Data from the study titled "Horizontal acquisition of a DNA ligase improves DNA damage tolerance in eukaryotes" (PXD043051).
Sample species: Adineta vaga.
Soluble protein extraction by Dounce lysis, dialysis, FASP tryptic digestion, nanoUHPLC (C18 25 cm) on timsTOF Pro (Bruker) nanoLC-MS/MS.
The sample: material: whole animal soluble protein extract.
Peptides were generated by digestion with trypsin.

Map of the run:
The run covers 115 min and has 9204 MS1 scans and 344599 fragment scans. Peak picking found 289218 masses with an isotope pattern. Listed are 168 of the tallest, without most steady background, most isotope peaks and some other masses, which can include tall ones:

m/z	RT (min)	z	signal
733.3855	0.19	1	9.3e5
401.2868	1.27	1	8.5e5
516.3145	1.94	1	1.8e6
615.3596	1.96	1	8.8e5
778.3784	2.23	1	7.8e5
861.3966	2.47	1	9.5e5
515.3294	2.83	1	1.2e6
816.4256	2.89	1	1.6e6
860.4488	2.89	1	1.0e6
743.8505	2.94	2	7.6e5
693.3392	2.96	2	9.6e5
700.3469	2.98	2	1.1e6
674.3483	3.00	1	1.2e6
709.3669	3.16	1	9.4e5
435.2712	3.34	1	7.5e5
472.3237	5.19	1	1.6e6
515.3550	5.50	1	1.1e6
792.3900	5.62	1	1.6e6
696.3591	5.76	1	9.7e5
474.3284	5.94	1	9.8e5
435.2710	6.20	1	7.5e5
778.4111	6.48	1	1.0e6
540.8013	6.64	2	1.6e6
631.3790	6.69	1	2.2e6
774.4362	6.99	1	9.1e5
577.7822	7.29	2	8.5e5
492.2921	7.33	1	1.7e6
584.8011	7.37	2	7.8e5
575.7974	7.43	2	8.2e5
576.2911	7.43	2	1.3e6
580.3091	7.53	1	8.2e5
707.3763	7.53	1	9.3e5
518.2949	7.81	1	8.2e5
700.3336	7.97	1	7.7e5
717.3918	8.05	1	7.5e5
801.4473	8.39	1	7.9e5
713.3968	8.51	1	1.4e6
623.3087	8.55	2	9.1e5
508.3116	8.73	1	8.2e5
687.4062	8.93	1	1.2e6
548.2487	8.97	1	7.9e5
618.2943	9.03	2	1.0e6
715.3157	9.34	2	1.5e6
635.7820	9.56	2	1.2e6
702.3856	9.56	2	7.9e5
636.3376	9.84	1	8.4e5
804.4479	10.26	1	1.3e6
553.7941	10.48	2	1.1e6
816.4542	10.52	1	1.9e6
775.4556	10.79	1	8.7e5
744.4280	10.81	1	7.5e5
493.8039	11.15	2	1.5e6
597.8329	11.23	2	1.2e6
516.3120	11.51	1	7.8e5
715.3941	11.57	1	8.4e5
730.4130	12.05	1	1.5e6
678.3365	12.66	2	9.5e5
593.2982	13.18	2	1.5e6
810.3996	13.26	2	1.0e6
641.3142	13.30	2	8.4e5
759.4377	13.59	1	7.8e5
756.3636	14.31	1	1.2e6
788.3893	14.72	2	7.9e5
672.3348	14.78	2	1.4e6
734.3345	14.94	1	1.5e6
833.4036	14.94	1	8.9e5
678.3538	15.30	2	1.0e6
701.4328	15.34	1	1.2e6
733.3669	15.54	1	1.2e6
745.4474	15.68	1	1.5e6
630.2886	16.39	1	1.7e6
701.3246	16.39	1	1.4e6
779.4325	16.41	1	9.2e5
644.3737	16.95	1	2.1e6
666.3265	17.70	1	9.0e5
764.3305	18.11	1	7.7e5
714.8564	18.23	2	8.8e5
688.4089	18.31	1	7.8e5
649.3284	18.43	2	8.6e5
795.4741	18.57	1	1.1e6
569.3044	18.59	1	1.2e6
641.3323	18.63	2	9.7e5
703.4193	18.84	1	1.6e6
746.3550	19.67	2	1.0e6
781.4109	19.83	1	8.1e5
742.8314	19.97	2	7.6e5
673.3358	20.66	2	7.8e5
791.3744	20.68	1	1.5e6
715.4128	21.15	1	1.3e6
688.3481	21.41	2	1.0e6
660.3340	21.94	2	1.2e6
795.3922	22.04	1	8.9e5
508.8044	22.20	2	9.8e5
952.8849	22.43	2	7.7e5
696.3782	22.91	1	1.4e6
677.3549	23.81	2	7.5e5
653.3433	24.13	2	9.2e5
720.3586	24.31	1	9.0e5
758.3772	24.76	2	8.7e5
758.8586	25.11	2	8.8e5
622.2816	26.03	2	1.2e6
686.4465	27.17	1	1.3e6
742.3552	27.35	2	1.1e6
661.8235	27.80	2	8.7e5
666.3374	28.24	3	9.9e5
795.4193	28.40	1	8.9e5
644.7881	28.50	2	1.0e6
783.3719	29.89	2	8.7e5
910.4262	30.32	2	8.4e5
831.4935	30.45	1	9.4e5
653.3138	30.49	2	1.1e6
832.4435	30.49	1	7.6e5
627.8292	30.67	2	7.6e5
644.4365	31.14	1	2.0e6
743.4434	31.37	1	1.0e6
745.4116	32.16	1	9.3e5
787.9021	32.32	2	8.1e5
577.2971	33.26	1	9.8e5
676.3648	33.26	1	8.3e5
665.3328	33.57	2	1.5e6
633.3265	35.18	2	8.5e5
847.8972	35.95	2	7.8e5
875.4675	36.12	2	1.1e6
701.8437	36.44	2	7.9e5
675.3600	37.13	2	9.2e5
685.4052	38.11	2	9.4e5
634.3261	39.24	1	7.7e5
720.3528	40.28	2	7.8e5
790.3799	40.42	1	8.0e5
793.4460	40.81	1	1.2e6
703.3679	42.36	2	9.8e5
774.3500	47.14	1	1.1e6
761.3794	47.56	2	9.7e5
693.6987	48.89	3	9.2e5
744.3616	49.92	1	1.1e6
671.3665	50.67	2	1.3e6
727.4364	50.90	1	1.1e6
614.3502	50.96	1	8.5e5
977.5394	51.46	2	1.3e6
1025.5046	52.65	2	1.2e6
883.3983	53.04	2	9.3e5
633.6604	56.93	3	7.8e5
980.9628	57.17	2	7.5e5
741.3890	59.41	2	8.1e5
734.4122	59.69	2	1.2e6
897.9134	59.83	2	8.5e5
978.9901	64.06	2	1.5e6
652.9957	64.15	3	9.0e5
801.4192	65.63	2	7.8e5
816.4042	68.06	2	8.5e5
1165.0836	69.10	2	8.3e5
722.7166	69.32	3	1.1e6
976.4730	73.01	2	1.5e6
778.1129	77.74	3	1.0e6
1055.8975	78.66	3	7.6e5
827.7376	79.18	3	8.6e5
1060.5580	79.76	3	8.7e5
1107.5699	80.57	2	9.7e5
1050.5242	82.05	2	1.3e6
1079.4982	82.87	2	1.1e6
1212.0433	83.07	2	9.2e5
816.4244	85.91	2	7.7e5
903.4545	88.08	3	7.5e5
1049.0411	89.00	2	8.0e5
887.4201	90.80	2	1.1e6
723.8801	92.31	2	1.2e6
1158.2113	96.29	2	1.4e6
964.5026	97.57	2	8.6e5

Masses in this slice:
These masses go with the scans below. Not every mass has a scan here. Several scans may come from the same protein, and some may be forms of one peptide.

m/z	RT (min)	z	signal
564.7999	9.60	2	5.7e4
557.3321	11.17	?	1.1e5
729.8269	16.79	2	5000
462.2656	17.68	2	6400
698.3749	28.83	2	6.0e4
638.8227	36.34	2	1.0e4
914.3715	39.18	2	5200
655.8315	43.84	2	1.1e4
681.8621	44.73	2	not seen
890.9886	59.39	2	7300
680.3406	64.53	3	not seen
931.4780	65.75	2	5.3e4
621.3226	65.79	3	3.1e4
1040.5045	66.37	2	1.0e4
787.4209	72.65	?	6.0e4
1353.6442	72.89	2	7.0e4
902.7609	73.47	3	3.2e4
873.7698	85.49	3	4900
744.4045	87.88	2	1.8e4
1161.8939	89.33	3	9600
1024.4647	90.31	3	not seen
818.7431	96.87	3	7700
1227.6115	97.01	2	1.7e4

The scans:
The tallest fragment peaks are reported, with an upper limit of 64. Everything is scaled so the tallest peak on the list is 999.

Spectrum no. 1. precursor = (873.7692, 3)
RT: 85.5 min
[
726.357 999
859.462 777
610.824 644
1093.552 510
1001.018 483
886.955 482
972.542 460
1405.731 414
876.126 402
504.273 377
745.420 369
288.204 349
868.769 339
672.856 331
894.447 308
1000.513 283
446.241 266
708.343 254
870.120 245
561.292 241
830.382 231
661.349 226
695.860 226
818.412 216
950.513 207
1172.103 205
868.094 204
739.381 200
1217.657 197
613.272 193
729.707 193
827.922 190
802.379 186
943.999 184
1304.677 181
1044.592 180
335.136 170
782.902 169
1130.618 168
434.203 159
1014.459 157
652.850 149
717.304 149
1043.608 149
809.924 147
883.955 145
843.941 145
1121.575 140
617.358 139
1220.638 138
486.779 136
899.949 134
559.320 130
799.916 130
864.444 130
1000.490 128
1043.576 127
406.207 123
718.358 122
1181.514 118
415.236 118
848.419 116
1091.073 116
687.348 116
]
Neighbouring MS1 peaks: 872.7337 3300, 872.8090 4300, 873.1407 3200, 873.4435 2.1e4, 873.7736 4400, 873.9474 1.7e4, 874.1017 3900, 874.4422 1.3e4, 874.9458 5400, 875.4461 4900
Interpretation: YNGVWNLSSDQGNLGIFHITDIR, 90%
From: BBSome complex member BBS5 PH domain-containing protein (EDS130_LOCUS10279, A0A814DTC8, Adineta ricciae)
Fragment annotation: 1093.55 = y19 2+ | 1001.02 = y18 2+ M+1 | 886.96 = y16 2+ | 504.27 = y4 | 288.20 = y2 | 1000.51 = y18 2+ | 830.38 = b7-NH3 | 868.09 = precursor-NH3 3+ | 335.14 = b3 | 434.20 = b4 | 717.30 = b6-NH3 | 617.36 = y5 | 799.92 = y14 2+ | 406.21 = a4

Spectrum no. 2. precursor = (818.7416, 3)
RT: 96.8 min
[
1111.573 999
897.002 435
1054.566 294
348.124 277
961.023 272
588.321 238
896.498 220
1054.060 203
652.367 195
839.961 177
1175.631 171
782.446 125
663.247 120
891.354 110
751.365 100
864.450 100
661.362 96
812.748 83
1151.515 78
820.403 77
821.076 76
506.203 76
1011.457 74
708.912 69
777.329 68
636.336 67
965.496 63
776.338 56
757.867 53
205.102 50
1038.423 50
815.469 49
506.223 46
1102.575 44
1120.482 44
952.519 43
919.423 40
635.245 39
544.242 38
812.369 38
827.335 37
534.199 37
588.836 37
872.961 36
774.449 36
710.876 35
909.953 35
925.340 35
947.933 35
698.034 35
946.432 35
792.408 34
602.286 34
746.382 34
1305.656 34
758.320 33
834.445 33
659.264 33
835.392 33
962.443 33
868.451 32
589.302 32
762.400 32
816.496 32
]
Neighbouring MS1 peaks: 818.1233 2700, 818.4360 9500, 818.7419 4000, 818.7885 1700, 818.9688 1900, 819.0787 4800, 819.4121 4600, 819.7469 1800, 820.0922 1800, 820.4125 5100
Interpretation: TMDWELDFLKPLTIDVDFQK, 90%
From: Uncharacterized protein (EDS130_LOCUS27859, A0A814ZWE2, Adineta ricciae)
Fragment annotation: 1111.57 = y18 2+ | 897.00 = y15 2+ M+1 | 1054.57 = y17 2+ M+1 | 348.12 = b3 | 961.02 = y16 2+ | 588.32 = y10 2+ | 896.50 = y15 2+ | 1054.06 = y17 2+ | 652.37 = y11 2+ | 839.96 = y14 2+ | 1175.63 = y10 | 782.45 = y13 2+ | 663.25 = b5 | 891.35 = b7 | 751.37 = y6 | 864.45 = y7 | 812.75 = precursor-H2O 3+ | 1151.52 = b9 | 708.91 = y12 2+ | 636.34 = y5 | 965.50 = y8 | 776.34 = b6 | 205.10 = a2 | 1038.42 = b8 | 1102.58 = y18-H2O 2+ | 952.52 = y16-NH3 2+ | 544.24 = internal DWEL | 534.20 = b4 | 909.95 = b15 2+ | 758.32 = b6-H2O

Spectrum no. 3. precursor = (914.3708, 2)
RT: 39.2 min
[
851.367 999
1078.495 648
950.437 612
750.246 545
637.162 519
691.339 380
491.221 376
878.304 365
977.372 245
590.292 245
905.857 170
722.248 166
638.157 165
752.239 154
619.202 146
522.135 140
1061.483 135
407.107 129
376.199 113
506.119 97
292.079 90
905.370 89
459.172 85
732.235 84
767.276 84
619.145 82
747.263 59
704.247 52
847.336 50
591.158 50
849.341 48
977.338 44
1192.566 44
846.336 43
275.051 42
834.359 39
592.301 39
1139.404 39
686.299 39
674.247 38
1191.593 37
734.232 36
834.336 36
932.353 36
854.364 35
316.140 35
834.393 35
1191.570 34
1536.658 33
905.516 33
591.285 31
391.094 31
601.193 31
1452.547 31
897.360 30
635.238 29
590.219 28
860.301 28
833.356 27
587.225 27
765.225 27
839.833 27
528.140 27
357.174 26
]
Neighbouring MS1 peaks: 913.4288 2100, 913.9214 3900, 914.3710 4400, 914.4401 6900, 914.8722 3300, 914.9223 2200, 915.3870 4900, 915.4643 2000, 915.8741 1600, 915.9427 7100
Interpretation: MC[Carbamidomethyl]DDDIQVC[Carbamidomethyl]TVDNSR, 99%
From: Methionine aminopeptidase (XAT740_LOCUS41599, A0A815VSV3, Adineta ricciae)
Fragment annotation: 851.37 = y7 | 1078.50 = y9 | 950.44 = y8 | 750.25 = b6 | 637.16 = b5 | 691.34 = y6 | 491.22 = y4 | 878.30 = b7 | 977.37 = b8 | 590.29 = y5 | 905.86 = precursor-NH3 2+ | 722.25 = a6 | 522.14 = b4 | 1061.48 = y9-NH3 | 407.11 = b3 | 376.20 = y3 | 506.12 = internal C[Carbamidomethyl]DDD | 292.08 = b2 | 905.37 = precursor-H2O 2+ | 459.17 = internal DDDI | 732.24 = b6-H2O | 619.15 = b5-H2O | 1192.57 = y10 M+1 | 834.34 = y7-NH3 | 1191.57 = y10 | 1536.66 = y13 | 391.09 = internal C[Carbamidomethyl]DD | 1452.55 = b12 | 860.30 = b7-H2O | 833.36 = y7-H2O

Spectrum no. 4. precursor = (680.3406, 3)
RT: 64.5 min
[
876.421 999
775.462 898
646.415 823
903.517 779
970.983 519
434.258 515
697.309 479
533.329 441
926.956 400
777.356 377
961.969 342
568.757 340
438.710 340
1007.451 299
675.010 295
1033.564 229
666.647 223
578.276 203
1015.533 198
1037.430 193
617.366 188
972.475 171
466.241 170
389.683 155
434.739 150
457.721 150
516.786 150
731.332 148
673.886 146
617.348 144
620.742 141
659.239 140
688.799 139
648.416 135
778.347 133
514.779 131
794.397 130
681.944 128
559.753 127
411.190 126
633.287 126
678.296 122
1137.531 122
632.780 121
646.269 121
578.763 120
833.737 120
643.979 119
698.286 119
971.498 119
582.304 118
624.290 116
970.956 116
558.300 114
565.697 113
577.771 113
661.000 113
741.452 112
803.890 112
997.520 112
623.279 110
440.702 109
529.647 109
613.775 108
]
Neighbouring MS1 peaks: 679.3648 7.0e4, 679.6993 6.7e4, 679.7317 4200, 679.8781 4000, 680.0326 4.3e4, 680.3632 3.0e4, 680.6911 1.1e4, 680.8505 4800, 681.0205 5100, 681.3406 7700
Interpretation: VSGDRFDVMEQEIVLSSK, 99%
From: CABIT domain-containing protein (IZO911_LOCUS18854, A0A814IEF3, Adineta steineri)
Fragment annotation: 876.42 = b8 | 775.46 = y7 | 646.42 = y6 | 903.52 = y8 | 434.26 = y4 | 697.31 = b12 2+ | 533.33 = y5 | 926.96 = y16 2+ | 777.36 = b7 | 961.97 = y17-NH3 2+ | 568.76 = b10 2+ | 438.71 = b8 2+ | 1007.45 = b9 | 1015.53 = y9-NH3 | 516.79 = y9 2+ | 688.80 = b12-NH3 2+ | 559.75 = b10-H2O 2+ | 633.29 = b11 2+ M+1 | 632.78 = b11 2+ | 582.30 = y10 2+

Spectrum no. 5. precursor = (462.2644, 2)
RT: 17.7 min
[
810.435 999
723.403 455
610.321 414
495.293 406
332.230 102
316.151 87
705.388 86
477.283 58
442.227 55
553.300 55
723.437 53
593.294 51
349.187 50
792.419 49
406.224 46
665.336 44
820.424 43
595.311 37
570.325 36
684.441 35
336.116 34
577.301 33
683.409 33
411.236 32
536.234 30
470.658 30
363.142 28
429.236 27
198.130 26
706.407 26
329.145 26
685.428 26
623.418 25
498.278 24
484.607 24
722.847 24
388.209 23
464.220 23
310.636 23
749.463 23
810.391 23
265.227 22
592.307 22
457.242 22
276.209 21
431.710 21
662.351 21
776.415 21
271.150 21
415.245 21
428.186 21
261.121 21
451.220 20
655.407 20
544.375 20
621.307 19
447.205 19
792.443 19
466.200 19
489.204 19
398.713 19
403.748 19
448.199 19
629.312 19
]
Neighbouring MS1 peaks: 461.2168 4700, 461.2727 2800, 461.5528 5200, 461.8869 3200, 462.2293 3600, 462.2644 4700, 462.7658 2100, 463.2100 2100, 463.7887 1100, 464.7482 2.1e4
Interpretation: LSIDYGKK, 50%; or LSLDYGKK, 50%
These differ only by I and L, which have the same mass.
From: Tubulin alpha chain (EDS130_LOCUS2870, A0A813Q593, Adineta ricciae)
Fragment annotation (best match): 810.44 = y7 | 723.40 = y6 | 610.32 = y5 | 495.29 = y4 | 332.23 = y3 | 316.15 = internal SID | 705.39 = y6-H2O | 477.28 = y4-H2O | 593.29 = y5-NH3 | 349.19 = internal YGK | 792.42 = y7-H2O | 429.24 = b4

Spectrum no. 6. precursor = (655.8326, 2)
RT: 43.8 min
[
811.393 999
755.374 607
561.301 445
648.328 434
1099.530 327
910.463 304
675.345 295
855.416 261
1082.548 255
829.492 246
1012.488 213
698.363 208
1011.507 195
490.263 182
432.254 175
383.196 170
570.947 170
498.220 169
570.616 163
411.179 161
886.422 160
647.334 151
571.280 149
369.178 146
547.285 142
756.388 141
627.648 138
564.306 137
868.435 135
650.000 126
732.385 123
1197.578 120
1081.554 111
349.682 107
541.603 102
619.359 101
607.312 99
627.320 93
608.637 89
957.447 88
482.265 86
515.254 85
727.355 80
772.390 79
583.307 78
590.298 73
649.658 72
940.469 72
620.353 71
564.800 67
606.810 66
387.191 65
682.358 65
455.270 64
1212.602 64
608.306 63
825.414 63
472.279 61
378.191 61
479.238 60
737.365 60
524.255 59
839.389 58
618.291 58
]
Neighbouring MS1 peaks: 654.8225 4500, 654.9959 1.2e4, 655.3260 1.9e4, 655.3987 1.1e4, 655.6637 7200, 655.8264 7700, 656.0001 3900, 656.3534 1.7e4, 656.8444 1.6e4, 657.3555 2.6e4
Interpretation: IDATVYTDVASR, 99%
From: Thioredoxin domain-containing protein (EDS130_LOCUS34381, A0A815IYW2, Adineta ricciae)
Fragment annotation: 811.39 = y7 | 648.33 = y6 | 910.46 = y8 | 1082.55 = y10 | 1011.51 = y9 | 432.25 = y4 | 383.20 = b4-H2O | 547.29 = y5 | 1197.58 = y11 | 482.27 = b5-H2O
Probable co-eluting peptide: SGLSC[Carbamidomethyl]LHIAAAMGHADTVR (3+), giving 490.26 = y4 | 561.30 = y5 | 618.29 = b6 | 698.36 = y6 | 868.44 = b8 | 886.42 = y8 | 1099.53 = y11

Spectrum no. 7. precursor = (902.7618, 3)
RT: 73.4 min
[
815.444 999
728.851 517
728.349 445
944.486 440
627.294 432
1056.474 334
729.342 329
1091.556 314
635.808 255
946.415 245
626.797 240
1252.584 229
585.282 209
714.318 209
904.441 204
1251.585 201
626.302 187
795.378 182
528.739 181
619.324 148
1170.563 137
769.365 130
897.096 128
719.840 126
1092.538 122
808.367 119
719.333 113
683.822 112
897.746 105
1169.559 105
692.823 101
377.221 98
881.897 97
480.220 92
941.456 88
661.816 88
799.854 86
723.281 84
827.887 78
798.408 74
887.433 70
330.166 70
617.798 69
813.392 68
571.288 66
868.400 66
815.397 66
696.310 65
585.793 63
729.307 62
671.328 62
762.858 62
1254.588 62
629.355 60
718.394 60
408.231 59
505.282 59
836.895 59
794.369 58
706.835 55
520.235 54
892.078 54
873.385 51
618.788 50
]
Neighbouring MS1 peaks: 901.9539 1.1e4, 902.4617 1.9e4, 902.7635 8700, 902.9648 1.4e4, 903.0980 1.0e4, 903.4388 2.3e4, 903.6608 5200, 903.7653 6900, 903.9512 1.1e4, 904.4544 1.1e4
Interpretation: AAHEAFSVQDITNAC[Carbamidomethyl]FEPVNQMVK, 99%
From: Tubulin alpha chain (EDS130_LOCUS2870, A0A813Q593, Adineta ricciae)
Fragment annotation: 815.44 = y7 | 728.85 = b14 2+ M+1 | 728.35 = b14 2+ | 944.49 = y8 | 627.29 = b6 | 1056.47 = b10 | 1091.56 = y9 | 635.81 = b12 2+ | 946.42 = b17 2+ | 626.80 = b12-H2O 2+ | 1252.58 = b12-H2O | 585.28 = b11 2+ | 714.32 = b7 | 1251.59 = y10 | 626.30 = y10 2+ | 795.38 = b8-H2O | 528.74 = b10 2+ | 619.32 = y5 | 1170.56 = b11 M+1 | 769.37 = y13 2+ | 897.10 = precursor-NH3 3+ | 719.84 = b14-NH3 2+ | 808.37 = b15 2+ | 719.33 = b14-H2O 2+ | 683.82 = b13-H2O 2+ | 1169.56 = b11 | 692.82 = b13 2+ | 377.22 = y3 | 881.90 = b16 2+ | 480.22 = b5 | 941.46 = b9 | 661.82 = y11 2+ | 799.85 = b15-NH3 2+ | 798.41 = y7-NH3 | 330.17 = internal DIT | 813.39 = b8 | 696.31 = b7-H2O | 718.39 = y6 | 408.23 = y7 2+ | 505.28 = y4 | 520.24 = b10-NH3 2+ | 873.39 = b16-NH3 2+

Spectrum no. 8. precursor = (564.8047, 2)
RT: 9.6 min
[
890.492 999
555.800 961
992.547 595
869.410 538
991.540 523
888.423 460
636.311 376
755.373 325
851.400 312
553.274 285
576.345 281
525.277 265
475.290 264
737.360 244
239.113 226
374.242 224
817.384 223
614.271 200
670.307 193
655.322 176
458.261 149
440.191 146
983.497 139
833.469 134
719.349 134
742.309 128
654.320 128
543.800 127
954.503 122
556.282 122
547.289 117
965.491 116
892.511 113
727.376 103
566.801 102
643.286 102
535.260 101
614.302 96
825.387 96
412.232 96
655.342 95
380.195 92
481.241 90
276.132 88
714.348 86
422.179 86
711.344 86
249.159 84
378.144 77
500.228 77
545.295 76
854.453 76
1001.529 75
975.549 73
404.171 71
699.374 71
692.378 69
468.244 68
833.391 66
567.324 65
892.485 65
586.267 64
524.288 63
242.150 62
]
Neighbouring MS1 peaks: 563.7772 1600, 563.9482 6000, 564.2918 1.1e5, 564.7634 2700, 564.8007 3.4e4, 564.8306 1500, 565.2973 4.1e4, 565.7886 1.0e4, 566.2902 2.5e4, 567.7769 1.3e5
Interpretation: HTGGSLTTNLK, 99%
From: a variant or close relative of Uncharacterized protein (EDS130_LOCUS27859, A0A814ZWE2, Adineta ricciae)
Fragment annotation: 890.49 = y9 | 555.80 = precursor-H2O 2+ | 992.55 = y10 M+1 | 869.41 = b9 | 991.54 = y10 | 636.31 = b7-H2O | 755.37 = b8 | 851.40 = b9-H2O | 553.27 = b6 | 576.35 = y5 | 525.28 = a6 | 475.29 = y4 | 737.36 = b8-H2O | 239.11 = b2 | 374.24 = y3 | 458.26 = y4-NH3 | 440.19 = b5 | 833.47 = y8 | 654.32 = b7 | 556.28 = precursor-NH3 2+ | 727.38 = a8 | 535.26 = b6-H2O | 422.18 = b5-H2O

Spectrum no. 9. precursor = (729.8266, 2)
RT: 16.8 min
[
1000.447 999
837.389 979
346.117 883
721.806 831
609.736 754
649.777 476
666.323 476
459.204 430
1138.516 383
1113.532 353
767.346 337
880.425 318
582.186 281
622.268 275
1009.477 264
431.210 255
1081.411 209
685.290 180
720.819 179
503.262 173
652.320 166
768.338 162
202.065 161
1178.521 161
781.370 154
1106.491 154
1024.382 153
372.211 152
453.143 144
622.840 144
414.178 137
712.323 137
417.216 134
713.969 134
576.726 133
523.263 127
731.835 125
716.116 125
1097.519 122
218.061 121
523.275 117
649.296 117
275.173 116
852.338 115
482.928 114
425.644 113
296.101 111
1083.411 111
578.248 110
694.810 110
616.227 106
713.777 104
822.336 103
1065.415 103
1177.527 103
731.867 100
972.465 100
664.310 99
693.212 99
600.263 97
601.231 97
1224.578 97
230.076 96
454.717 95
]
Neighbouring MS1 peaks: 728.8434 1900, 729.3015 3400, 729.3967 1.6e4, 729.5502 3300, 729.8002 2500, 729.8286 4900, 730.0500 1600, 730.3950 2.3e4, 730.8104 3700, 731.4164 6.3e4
Interpretation: C[Carbamidomethyl]GQIYGNYNNQK, 99%
From: Purple acid phosphatase (OXD698_LOCUS20344, A0A819DQU9, Adineta steineri)
Fragment annotation: 1000.45 = y8 | 837.39 = y7 | 346.12 = b3 | 666.32 = y5 | 459.20 = b4 | 1113.53 = y9 | 622.27 = b5 | 431.21 = a4 | 720.82 = precursor-H2O 2+ | 503.26 = y4 | 218.06 = b2 | 649.30 = y5-NH3 | 275.17 = y2 | 1224.58 = y10-NH3

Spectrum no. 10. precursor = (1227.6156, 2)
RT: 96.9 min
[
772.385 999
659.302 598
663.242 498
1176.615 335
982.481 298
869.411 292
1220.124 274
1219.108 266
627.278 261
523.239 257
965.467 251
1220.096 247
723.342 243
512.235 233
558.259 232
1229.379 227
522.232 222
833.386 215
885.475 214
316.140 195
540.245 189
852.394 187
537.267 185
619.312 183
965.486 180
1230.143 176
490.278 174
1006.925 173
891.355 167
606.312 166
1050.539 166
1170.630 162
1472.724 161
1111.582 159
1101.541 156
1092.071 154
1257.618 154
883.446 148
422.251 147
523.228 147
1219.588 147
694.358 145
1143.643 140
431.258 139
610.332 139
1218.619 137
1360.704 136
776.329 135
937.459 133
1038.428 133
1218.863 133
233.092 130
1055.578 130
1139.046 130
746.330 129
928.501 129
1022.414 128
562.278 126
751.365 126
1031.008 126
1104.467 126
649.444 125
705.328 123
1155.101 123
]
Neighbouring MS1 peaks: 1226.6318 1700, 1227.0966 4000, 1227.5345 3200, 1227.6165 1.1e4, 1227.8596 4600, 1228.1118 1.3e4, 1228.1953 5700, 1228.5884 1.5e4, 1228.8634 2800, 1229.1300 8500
The same neutral mass as scan 2, in a different charge state and at about the same time. Shared peaks include scan 2's b5, b6, b7, b8, y6, y8 and y18 2+.
Interpretation: TMDWELDFLKPLTIDVDFQK, 90%
From: Uncharacterized protein (EDS130_LOCUS27859, A0A814ZWE2, Adineta ricciae)
Fragment annotation: 663.24 = b5 | 1219.11 = precursor-NH3 2+ | 537.27 = y4 | 619.31 = y5-NH3 | 965.49 = y8 | 891.36 = b7 | 1472.72 = b12-NH3 | 1111.58 = y18 2+ | 1218.62 = precursor-H2O 2+ | 776.33 = b6 | 1038.43 = b8 | 233.09 = b2 | 751.37 = y6

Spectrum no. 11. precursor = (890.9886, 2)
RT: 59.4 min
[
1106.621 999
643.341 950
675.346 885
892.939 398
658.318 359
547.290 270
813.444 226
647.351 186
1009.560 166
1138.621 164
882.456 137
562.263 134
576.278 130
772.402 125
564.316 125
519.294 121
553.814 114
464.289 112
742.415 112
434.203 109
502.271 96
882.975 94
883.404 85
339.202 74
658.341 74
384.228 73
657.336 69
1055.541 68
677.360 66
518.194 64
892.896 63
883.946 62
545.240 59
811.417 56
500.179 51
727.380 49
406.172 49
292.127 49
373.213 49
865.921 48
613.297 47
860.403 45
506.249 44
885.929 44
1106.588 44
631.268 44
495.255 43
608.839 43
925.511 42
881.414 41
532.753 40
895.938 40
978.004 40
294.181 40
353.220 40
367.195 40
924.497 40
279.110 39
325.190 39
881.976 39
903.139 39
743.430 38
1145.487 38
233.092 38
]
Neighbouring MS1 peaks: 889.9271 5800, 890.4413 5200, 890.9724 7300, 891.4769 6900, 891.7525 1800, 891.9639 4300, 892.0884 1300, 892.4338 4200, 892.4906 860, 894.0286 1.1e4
Interpretation: VGINYQPPVAVPGGDVAK, 90%
From: Tubulin alpha chain (EDS130_LOCUS2870, A0A813Q593, Adineta ricciae)
Fragment annotation: 1106.62 = y12 | 643.34 = y7 | 675.35 = b6 | 658.32 = b6-NH3 | 547.29 = b5 | 813.44 = y9 | 647.35 = a6 | 1009.56 = y11 | 1138.62 = b11 | 882.46 = precursor-NH3 2+ | 772.40 = b7 | 519.29 = a5 | 553.81 = y12 2+ | 464.29 = internal PPVAV | 742.42 = y8 | 384.23 = b4 | 657.34 = b6-H2O | 406.17 = internal NYQ | 292.13 = internal YQ | 608.84 = y13-H2O 2+ | 294.18 = internal PPV | 367.20 = b4-NH3 | 325.19 = internal AVPG | 881.98 = precursor-H2O 2+

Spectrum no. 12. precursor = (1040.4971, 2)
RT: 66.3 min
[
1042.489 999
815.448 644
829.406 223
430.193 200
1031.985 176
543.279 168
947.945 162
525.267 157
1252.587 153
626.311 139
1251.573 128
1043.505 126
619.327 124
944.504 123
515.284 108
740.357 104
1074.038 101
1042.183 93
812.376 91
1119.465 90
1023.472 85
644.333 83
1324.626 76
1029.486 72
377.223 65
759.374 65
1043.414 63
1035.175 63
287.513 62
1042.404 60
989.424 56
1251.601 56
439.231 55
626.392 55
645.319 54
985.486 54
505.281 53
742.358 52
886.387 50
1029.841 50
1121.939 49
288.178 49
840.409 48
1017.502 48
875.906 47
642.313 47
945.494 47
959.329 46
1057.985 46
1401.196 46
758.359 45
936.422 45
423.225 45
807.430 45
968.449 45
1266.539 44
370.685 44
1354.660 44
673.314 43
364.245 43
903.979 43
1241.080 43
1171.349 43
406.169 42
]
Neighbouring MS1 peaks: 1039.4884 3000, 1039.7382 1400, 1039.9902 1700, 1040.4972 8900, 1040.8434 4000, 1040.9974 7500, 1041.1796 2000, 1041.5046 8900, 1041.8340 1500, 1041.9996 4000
Relative to scan 7, this peptide measures about 626.28 Da lighter. Recurring here: scan 7's y3, y4, y5, y7, y8 and y10. Shifted by that mass: that scan's b10 to 430.19 (b4 here), b11 to 543.28 (b5 here).
Interpretation: SVQDITNAC[Carbamidomethyl]FEPVNQMVK, 99%
From: Tubulin alpha chain (EDS130_LOCUS2870, A0A813Q593, Adineta ricciae)
Fragment annotation: 815.45 = y7 | 829.41 = b8 | 430.19 = b4 | 1031.99 = precursor-NH3 2+ | 543.28 = b5 | 525.27 = b5-H2O | 1252.59 = y10 M+1 | 626.31 = b6-H2O | 1251.57 = y10 | 619.33 = y5 | 944.50 = y8 | 515.28 = a5 | 740.36 = b7-H2O | 812.38 = b8-NH3 | 1119.47 = b10-NH3 | 644.33 = b6 | 377.22 = y3 | 989.42 = b9 | 439.23 = internal PVNQ | 505.28 = y4 | 758.36 = b7

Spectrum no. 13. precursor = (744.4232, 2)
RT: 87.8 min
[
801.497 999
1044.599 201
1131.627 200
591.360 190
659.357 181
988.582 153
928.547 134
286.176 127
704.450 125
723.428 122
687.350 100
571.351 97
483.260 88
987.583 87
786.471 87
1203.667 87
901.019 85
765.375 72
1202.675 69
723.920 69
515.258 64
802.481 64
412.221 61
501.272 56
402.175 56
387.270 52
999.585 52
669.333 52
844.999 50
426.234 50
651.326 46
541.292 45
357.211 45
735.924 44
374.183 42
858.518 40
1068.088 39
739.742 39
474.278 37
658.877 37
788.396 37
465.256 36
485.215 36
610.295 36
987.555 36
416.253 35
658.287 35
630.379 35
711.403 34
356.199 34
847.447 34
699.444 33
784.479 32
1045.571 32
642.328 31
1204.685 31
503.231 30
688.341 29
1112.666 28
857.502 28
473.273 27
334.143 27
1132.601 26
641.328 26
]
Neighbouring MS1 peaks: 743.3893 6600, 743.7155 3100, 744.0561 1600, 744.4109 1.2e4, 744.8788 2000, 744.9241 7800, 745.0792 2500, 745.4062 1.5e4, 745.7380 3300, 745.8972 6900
Interpretation: TALASGWPIGFLVR, 99%
From: Uncharacterized protein (EDS130_LOCUS27859, A0A814ZWE2, Adineta ricciae)
Fragment annotation: 801.50 = y7 | 1044.60 = y9 | 1131.63 = y10 | 591.36 = y5 | 286.18 = b3 | 704.45 = y6 | 687.35 = b7 | 483.26 = b6-H2O | 987.58 = y8 | 1202.68 = y11 | 501.27 = b6 | 402.18 = internal ASGW | 387.27 = y3 | 669.33 = b7-H2O | 426.23 = b5-H2O | 357.21 = b4 | 784.48 = y7-NH3 | 473.27 = a6

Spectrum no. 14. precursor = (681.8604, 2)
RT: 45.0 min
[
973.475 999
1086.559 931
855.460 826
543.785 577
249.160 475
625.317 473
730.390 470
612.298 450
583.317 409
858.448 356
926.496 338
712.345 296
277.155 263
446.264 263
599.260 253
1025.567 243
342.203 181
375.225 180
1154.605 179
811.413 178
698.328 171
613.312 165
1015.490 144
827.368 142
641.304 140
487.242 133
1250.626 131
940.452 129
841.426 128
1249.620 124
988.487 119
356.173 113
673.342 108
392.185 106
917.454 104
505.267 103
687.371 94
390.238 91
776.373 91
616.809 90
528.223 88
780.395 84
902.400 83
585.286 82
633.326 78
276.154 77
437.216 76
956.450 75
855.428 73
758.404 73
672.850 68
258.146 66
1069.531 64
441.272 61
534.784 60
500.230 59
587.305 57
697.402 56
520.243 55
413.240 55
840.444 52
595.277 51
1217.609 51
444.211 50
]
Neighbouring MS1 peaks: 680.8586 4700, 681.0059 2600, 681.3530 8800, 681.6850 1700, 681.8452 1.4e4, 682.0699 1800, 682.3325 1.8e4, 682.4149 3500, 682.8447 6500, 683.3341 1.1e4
Interpretation: LYLDQFHAVEK, 99%
From: Uncharacterized protein (EDS130_LOCUS27859, A0A814ZWE2, Adineta ricciae)
Fragment annotation: 973.48 = y8 | 1086.56 = y9 | 543.79 = y9 2+ | 249.16 = a2 | 625.32 = y10 2+ | 730.39 = y6 | 583.32 = y5 | 858.45 = y7 | 277.16 = b2 | 446.26 = y4 | 375.23 = y3 | 487.24 = y8 2+ | 1250.63 = y10 M+1 | 841.43 = y7-NH3 | 1249.62 = y10 | 988.49 = b8 | 356.17 = internal FHA | 673.34 = precursor-NH3 2+ | 392.19 = internal YLD | 917.45 = b7 | 505.27 = b4 | 390.24 = b3 | 528.22 = internal DQFH | 780.40 = b6 | 633.33 = b5 | 276.15 = y2 | 437.22 = internal HAVE | 956.45 = y8-NH3 | 672.85 = precursor-H2O 2+ | 258.15 = y2-H2O | 520.24 = internal YLDQ | 840.44 = y7-H2O

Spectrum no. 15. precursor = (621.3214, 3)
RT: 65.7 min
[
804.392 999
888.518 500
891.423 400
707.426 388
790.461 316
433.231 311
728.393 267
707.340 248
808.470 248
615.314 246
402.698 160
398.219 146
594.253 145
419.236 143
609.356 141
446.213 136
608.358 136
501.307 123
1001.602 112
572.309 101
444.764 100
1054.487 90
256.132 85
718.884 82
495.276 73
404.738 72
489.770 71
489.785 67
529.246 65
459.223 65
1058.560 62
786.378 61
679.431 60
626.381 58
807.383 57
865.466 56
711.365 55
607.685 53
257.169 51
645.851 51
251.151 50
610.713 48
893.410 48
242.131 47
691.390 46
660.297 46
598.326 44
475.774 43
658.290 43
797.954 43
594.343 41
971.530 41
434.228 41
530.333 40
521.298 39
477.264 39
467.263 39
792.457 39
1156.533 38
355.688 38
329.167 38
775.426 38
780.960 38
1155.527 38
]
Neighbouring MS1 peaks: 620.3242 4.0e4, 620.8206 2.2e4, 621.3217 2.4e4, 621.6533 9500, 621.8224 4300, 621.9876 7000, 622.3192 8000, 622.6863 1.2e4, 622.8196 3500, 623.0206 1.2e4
Interpretation: IHFPLVTYSPIC[Carbamidomethyl]SAEK, 99%
From: Tubulin alpha chain (EDS130_LOCUS2870, A0A813Q593, Adineta ricciae)
Fragment annotation: 804.39 = y7 | 891.42 = y8 | 707.43 = b6 | 790.46 = b7-H2O | 707.34 = y6 | 808.47 = b7 | 615.31 = precursor-H2O 3+ | 402.70 = y7 2+ | 398.22 = b3 | 594.25 = y5 | 446.21 = y8 2+ | 608.36 = b5 | 1054.49 = y9 | 495.28 = b4 | 404.74 = b7 2+ | 529.25 = internal PIC[Carbamidomethyl]SA | 1058.56 = b9 | 786.38 = y7-H2O | 679.43 = a6 | 251.15 = b2 | 658.29 = internal PIC[Carbamidomethyl]SAE | 971.53 = b8 | 434.23 = y4 | 477.26 = b4-H2O | 1156.53 = y10 M+1 | 1155.53 = y10

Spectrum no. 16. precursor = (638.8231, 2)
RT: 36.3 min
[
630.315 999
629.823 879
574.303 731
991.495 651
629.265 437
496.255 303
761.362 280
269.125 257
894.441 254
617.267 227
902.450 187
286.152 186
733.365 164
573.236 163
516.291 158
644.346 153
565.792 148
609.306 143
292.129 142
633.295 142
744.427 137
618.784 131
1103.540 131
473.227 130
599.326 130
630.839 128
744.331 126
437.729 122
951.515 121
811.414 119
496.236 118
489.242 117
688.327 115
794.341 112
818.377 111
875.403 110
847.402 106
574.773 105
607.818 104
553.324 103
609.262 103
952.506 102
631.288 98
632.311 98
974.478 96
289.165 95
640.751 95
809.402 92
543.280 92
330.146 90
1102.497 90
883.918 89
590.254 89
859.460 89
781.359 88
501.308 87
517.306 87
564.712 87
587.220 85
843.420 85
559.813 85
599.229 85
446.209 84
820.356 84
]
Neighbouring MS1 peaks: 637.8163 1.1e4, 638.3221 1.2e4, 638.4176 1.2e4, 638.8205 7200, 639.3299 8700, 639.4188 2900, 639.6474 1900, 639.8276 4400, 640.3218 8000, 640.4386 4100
Interpretation: ERPSYQNLNR, 99%
From: Tubulin alpha chain (EDS130_LOCUS2870, A0A813Q593, Adineta ricciae)
Fragment annotation: 630.32 = precursor-NH3 2+ | 629.82 = precursor-H2O 2+ | 574.30 = y9 2+ | 991.50 = y8 | 496.26 = y8 2+ | 761.36 = b6 | 269.13 = b2-NH3 | 894.44 = y7 | 286.15 = b2 | 733.37 = a6 | 516.29 = y4 | 644.35 = y5 | 565.79 = y9-NH3 2+ | 292.13 = internal YQ | 633.30 = b5 | 744.33 = b6-NH3 | 875.40 = b7 | 847.40 = a7 | 974.48 = y8-NH3 | 289.17 = y2

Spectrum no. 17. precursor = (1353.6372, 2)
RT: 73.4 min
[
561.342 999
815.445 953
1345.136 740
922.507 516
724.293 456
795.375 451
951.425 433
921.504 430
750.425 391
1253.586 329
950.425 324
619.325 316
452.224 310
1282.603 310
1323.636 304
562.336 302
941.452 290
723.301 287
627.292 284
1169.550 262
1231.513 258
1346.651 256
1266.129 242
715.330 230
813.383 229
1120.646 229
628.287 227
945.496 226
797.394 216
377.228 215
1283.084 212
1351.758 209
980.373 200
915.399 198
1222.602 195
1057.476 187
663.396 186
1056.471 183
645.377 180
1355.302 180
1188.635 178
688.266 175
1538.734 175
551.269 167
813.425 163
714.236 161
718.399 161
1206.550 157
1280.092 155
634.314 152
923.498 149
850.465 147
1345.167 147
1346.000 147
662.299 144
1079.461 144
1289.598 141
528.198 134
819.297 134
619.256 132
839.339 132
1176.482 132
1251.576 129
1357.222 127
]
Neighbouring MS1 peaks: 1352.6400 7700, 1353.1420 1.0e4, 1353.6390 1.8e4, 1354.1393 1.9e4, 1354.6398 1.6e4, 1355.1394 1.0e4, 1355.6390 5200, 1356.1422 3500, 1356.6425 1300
The same neutral mass as scan 7, at another charge and at about the same time. The peaks in common include that scan's b9, b10, b11, y3, y5, y6, y7 and y10.
Interpretation: AAHEAFSVQDITNAC[Carbamidomethyl]FEPVNQMVK, 90%
From: Tubulin alpha chain (EDS130_LOCUS2870, A0A813Q593, Adineta ricciae)
Fragment annotation: 815.45 = y7 | 1345.14 = precursor-NH3 2+ | 795.38 = b8-H2O | 1253.59 = b12-NH3 | 619.33 = y5 | 1282.60 = y22 2+ | 941.45 = b9 | 627.29 = b6 | 1169.55 = b11 | 813.38 = b8 | 377.23 = y3 | 1057.48 = b10 M+1 | 1056.47 = b10 | 718.40 = y6 | 1251.58 = y10

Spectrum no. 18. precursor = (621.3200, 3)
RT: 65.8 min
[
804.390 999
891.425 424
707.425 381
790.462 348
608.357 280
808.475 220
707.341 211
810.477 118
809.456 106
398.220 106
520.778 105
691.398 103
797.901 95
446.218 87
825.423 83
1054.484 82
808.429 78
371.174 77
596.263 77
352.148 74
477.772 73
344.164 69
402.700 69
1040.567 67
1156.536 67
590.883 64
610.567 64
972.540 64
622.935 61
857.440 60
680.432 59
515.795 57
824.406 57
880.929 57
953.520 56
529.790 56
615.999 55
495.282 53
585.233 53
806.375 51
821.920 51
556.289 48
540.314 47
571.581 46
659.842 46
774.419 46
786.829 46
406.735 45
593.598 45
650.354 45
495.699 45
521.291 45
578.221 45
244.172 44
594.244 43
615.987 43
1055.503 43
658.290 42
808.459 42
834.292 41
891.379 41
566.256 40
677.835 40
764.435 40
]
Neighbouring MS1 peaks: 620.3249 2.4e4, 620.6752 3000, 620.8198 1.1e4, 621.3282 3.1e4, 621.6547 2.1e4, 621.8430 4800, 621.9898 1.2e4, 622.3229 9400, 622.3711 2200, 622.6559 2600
The same precursor as scan 15 and at about the same time. Shared peaks include scan 15's b6, b7, y6, y7, y7 2+, y8, y8 2+ and y9.
Interpretation: IHFPLVTYSPIC[Carbamidomethyl]SAEK, 99%
From: Tubulin alpha chain (EDS130_LOCUS2870, A0A813Q593, Adineta ricciae)
Fragment annotation: 804.39 = y7 | 891.43 = y8 | 707.43 = b6 | 790.46 = b7-H2O | 608.36 = b5 | 808.48 = b7 | 707.34 = y6 | 398.22 = b3 | 520.78 = b9-H2O 2+ | 797.90 = y14-NH3 2+ | 446.22 = y8 2+ | 1054.48 = y9 | 371.17 = internal PIC[Carbamidomethyl] | 352.15 = internal TYS | 402.70 = y7 2+ | 1040.57 = b9-H2O | 953.52 = b8-H2O | 529.79 = b9 2+ | 658.29 = internal PIC[Carbamidomethyl]SAE

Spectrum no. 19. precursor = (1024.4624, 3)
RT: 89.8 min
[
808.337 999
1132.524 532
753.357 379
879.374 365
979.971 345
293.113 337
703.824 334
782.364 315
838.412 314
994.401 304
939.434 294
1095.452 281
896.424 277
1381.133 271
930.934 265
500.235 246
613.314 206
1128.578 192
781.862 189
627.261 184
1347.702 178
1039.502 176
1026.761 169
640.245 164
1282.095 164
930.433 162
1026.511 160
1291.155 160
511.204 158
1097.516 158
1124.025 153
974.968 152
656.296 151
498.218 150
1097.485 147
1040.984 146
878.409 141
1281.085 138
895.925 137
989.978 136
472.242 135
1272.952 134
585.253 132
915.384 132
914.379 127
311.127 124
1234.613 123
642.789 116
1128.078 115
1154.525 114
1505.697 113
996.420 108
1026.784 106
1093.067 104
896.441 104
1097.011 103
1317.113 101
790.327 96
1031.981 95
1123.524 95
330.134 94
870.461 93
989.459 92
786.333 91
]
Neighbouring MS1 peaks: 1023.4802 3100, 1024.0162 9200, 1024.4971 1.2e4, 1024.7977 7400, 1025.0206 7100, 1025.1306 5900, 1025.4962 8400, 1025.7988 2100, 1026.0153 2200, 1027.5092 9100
Interpretation: EDLAALEKDYEEVGIDSAT[Formyl]DAPAEAEEY, 60%; or EDLAALEKDYEEVGIDS[Formyl]ATDAPAEAEEY, 30%
Too few site-determining ions to place the modification firmly.
From: Tubulin alpha chain (EDS130_LOCUS2870, A0A813Q593, Adineta ricciae)
Fragment annotation (best match): 808.34 = y7 | 1132.52 = b21 2+ | 753.36 = b13 2+ | 879.37 = y8 | 293.11 = y2-H2O | 703.82 = b12 2+ | 782.36 = b14 2+ M+1 | 838.41 = b15 2+ | 994.40 = y9 | 939.43 = b17 2+ | 896.42 = b16 2+ M+1 | 1381.13 = b26 2+ | 930.93 = b17-NH3 2+ | 500.24 = b5 | 613.31 = b6 | 781.86 = b14 2+ | 627.26 = internal PAEAEE | 640.25 = y5 | 930.43 = b17-H2O 2+ | 511.20 = y4 | 1097.52 = b20 2+ M+1 | 1124.03 = b21-H2O 2+ M+1 | 974.97 = b18 2+ | 498.22 = internal PAEAE | 1281.09 = b24 2+ | 895.93 = b16 2+ | 472.24 = a5 | 311.13 = y2 | 1505.70 = b13 | 1097.01 = b20 2+ | 790.33 = y7-H2O | 1123.52 = b21-H2O 2+ | 330.13 = internal EAE | 870.46 = b8

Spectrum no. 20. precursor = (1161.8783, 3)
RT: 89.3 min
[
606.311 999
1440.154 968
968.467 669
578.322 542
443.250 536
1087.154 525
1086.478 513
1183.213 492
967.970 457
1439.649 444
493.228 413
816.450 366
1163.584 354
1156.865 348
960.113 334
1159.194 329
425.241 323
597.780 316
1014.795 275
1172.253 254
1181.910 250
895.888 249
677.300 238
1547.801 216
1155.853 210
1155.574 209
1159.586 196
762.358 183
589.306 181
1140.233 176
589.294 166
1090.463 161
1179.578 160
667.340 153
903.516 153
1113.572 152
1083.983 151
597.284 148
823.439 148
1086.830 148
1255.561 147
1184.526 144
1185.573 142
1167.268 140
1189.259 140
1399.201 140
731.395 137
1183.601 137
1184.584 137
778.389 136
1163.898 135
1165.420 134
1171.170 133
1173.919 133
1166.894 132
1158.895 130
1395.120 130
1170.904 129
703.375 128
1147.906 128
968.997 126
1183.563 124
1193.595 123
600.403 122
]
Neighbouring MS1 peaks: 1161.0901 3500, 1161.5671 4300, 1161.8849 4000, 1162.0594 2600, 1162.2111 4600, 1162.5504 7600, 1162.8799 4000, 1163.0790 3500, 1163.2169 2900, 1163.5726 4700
Interpretation: LISEYPIC[Carbamidomethyl]NNITIYGTFMC[Carbamidomethyl]PEYDIYHTR, 90%
From: a variant or close relative of Uncharacterized protein (EDS130_LOCUS27859, A0A814ZWE2, Adineta ricciae)
Fragment annotation: 606.31 = b5 | 1440.15 = y23 2+ M+1 | 578.32 = a5 | 443.25 = b4 | 1086.48 = y26 3+ | 1439.65 = y23 2+ | 493.23 = internal ISEY | 816.45 = b7 | 425.24 = b4-H2O | 677.30 = y10 2+ | 1155.85 = precursor-H2O 3+ | 1083.98 = y17 2+ | 597.28 = y9 2+ | 703.38 = b6

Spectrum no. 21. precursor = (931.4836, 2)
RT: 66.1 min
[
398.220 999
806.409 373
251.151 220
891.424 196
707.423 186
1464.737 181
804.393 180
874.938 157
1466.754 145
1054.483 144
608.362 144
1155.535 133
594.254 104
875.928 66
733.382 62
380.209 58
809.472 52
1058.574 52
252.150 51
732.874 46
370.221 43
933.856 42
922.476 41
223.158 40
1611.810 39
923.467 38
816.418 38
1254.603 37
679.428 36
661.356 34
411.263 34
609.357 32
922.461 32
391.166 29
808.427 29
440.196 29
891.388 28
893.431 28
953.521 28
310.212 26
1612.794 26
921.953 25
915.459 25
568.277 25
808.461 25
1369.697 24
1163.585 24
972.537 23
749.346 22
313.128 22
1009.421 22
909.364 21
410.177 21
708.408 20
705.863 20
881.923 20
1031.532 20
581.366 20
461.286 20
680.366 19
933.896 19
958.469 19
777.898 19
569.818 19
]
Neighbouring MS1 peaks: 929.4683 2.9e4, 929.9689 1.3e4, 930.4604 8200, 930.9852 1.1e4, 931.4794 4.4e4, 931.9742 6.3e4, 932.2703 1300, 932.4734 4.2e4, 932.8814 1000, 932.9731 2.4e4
The same neutral mass as scan 15, at another charge and at about the same time. The peaks in common include that scan's b5, b6, b9, y5, y7, y8, y9 and y10.
Interpretation: IHFPLVTYSPIC[Carbamidomethyl]SAEK, 99%
From: Tubulin alpha chain (EDS130_LOCUS2870, A0A813Q593, Adineta ricciae)
Fragment annotation: 398.22 = b3 | 806.41 = y14 2+ | 251.15 = b2 | 891.42 = y8 | 707.42 = b6 | 1464.74 = y13 | 804.39 = y7 | 874.94 = y15 2+ | 1054.48 = y9 | 608.36 = b5 | 1155.54 = y10 | 594.25 = y5 | 733.38 = y13 2+ M+1 | 380.21 = b3-H2O | 1058.57 = b9 | 732.87 = y13 2+ | 370.22 = a3 | 922.48 = precursor-H2O 2+ | 223.16 = a2 | 1611.81 = y14 | 1254.60 = y11 | 679.43 = a6 | 661.36 = internal PLVTYS | 411.26 = internal PLVT | 953.52 = b8-H2O | 310.21 = internal PLV | 705.86 = b12-H2O 2+

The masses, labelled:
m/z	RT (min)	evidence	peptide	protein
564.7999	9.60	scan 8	HTGGSLTTNLK	a variant or close relative of Uncharacterized protein (A0A814ZWE2)
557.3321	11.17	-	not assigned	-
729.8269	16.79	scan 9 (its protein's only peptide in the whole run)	C[Carbamidomethyl]GQIYGNYNNQK	Purple acid phosphatase (A0A819DQU9) (rests on one peptide)
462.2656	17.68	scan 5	LSIDYGKK (I or L uncertain)	Tubulin alpha chain (A0A813Q593)
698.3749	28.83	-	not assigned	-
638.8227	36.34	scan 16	ERPSYQNLNR	Tubulin alpha chain (A0A813Q593)
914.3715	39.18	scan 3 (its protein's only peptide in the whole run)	MC[Carbamidomethyl]DDDIQVC[Carbamidomethyl]TVDNSR	Methionine aminopeptidase (A0A815VSV3) (rests on one peptide)
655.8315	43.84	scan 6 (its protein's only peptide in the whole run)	IDATVYTDVASR	Thioredoxin domain-containing protein (A0A815IYW2) (rests on one peptide)
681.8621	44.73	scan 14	LYLDQFHAVEK	Uncharacterized protein (A0A814ZWE2)
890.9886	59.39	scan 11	VGINYQPPVAVPGGDVAK	Tubulin alpha chain (A0A813Q593)
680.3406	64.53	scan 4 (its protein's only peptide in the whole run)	VSGDRFDVMEQEIVLSSK	CABIT domain-containing protein (A0A814IEF3) (rests on one peptide)
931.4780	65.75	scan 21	IHFPLVTYSPIC[Carbamidomethyl]SAEK	Tubulin alpha chain (A0A813Q593)
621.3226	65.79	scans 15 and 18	IHFPLVTYSPIC[Carbamidomethyl]SAEK	Tubulin alpha chain (A0A813Q593)
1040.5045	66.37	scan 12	SVQDITNAC[Carbamidomethyl]FEPVNQMVK	Tubulin alpha chain (A0A813Q593)
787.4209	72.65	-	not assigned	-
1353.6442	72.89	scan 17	AAHEAFSVQDITNAC[Carbamidomethyl]FEPVNQMVK	Tubulin alpha chain (A0A813Q593)
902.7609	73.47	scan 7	AAHEAFSVQDITNAC[Carbamidomethyl]FEPVNQMVK	Tubulin alpha chain (A0A813Q593)
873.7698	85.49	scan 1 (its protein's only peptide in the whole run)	YNGVWNLSSDQGNLGIFHITDIR	BBSome complex member BBS5 PH domain-containing protein (A0A814DTC8) (rests on one peptide)
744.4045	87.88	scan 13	TALASGWPIGFLVR	Uncharacterized protein (A0A814ZWE2)
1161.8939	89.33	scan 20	LISEYPIC[Carbamidomethyl]NNITIYGTFMC[Carbamidomethyl]PEYDIYHTR	a variant or close relative of Uncharacterized protein (A0A814ZWE2)
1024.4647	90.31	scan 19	EDLAALEKDYEEVGIDSAT[Formyl]DAPAEAEEY (site uncertain)	Tubulin alpha chain (A0A813Q593)
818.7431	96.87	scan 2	TMDWELDFLKPLTIDVDFQK	Uncharacterized protein (A0A814ZWE2)
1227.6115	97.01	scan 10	TMDWELDFLKPLTIDVDFQK	Uncharacterized protein (A0A814ZWE2)

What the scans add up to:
- Scans 2, 8, 10, 13, 14 and 20: 5 peptides of Uncharacterized protein (EDS130_LOCUS27859, A0A814ZWE2, Adineta ricciae) or of its close relatives.
- Scans 5, 7, 11, 12, 15, 16, 17, 18, 19 and 21: 7 peptides of Tubulin alpha chain (EDS130_LOCUS2870, A0A813Q593, Adineta ricciae). These scans cover residues 165-172, 228-237, 273-312, 361-378 and 431-458 of its 458 residues.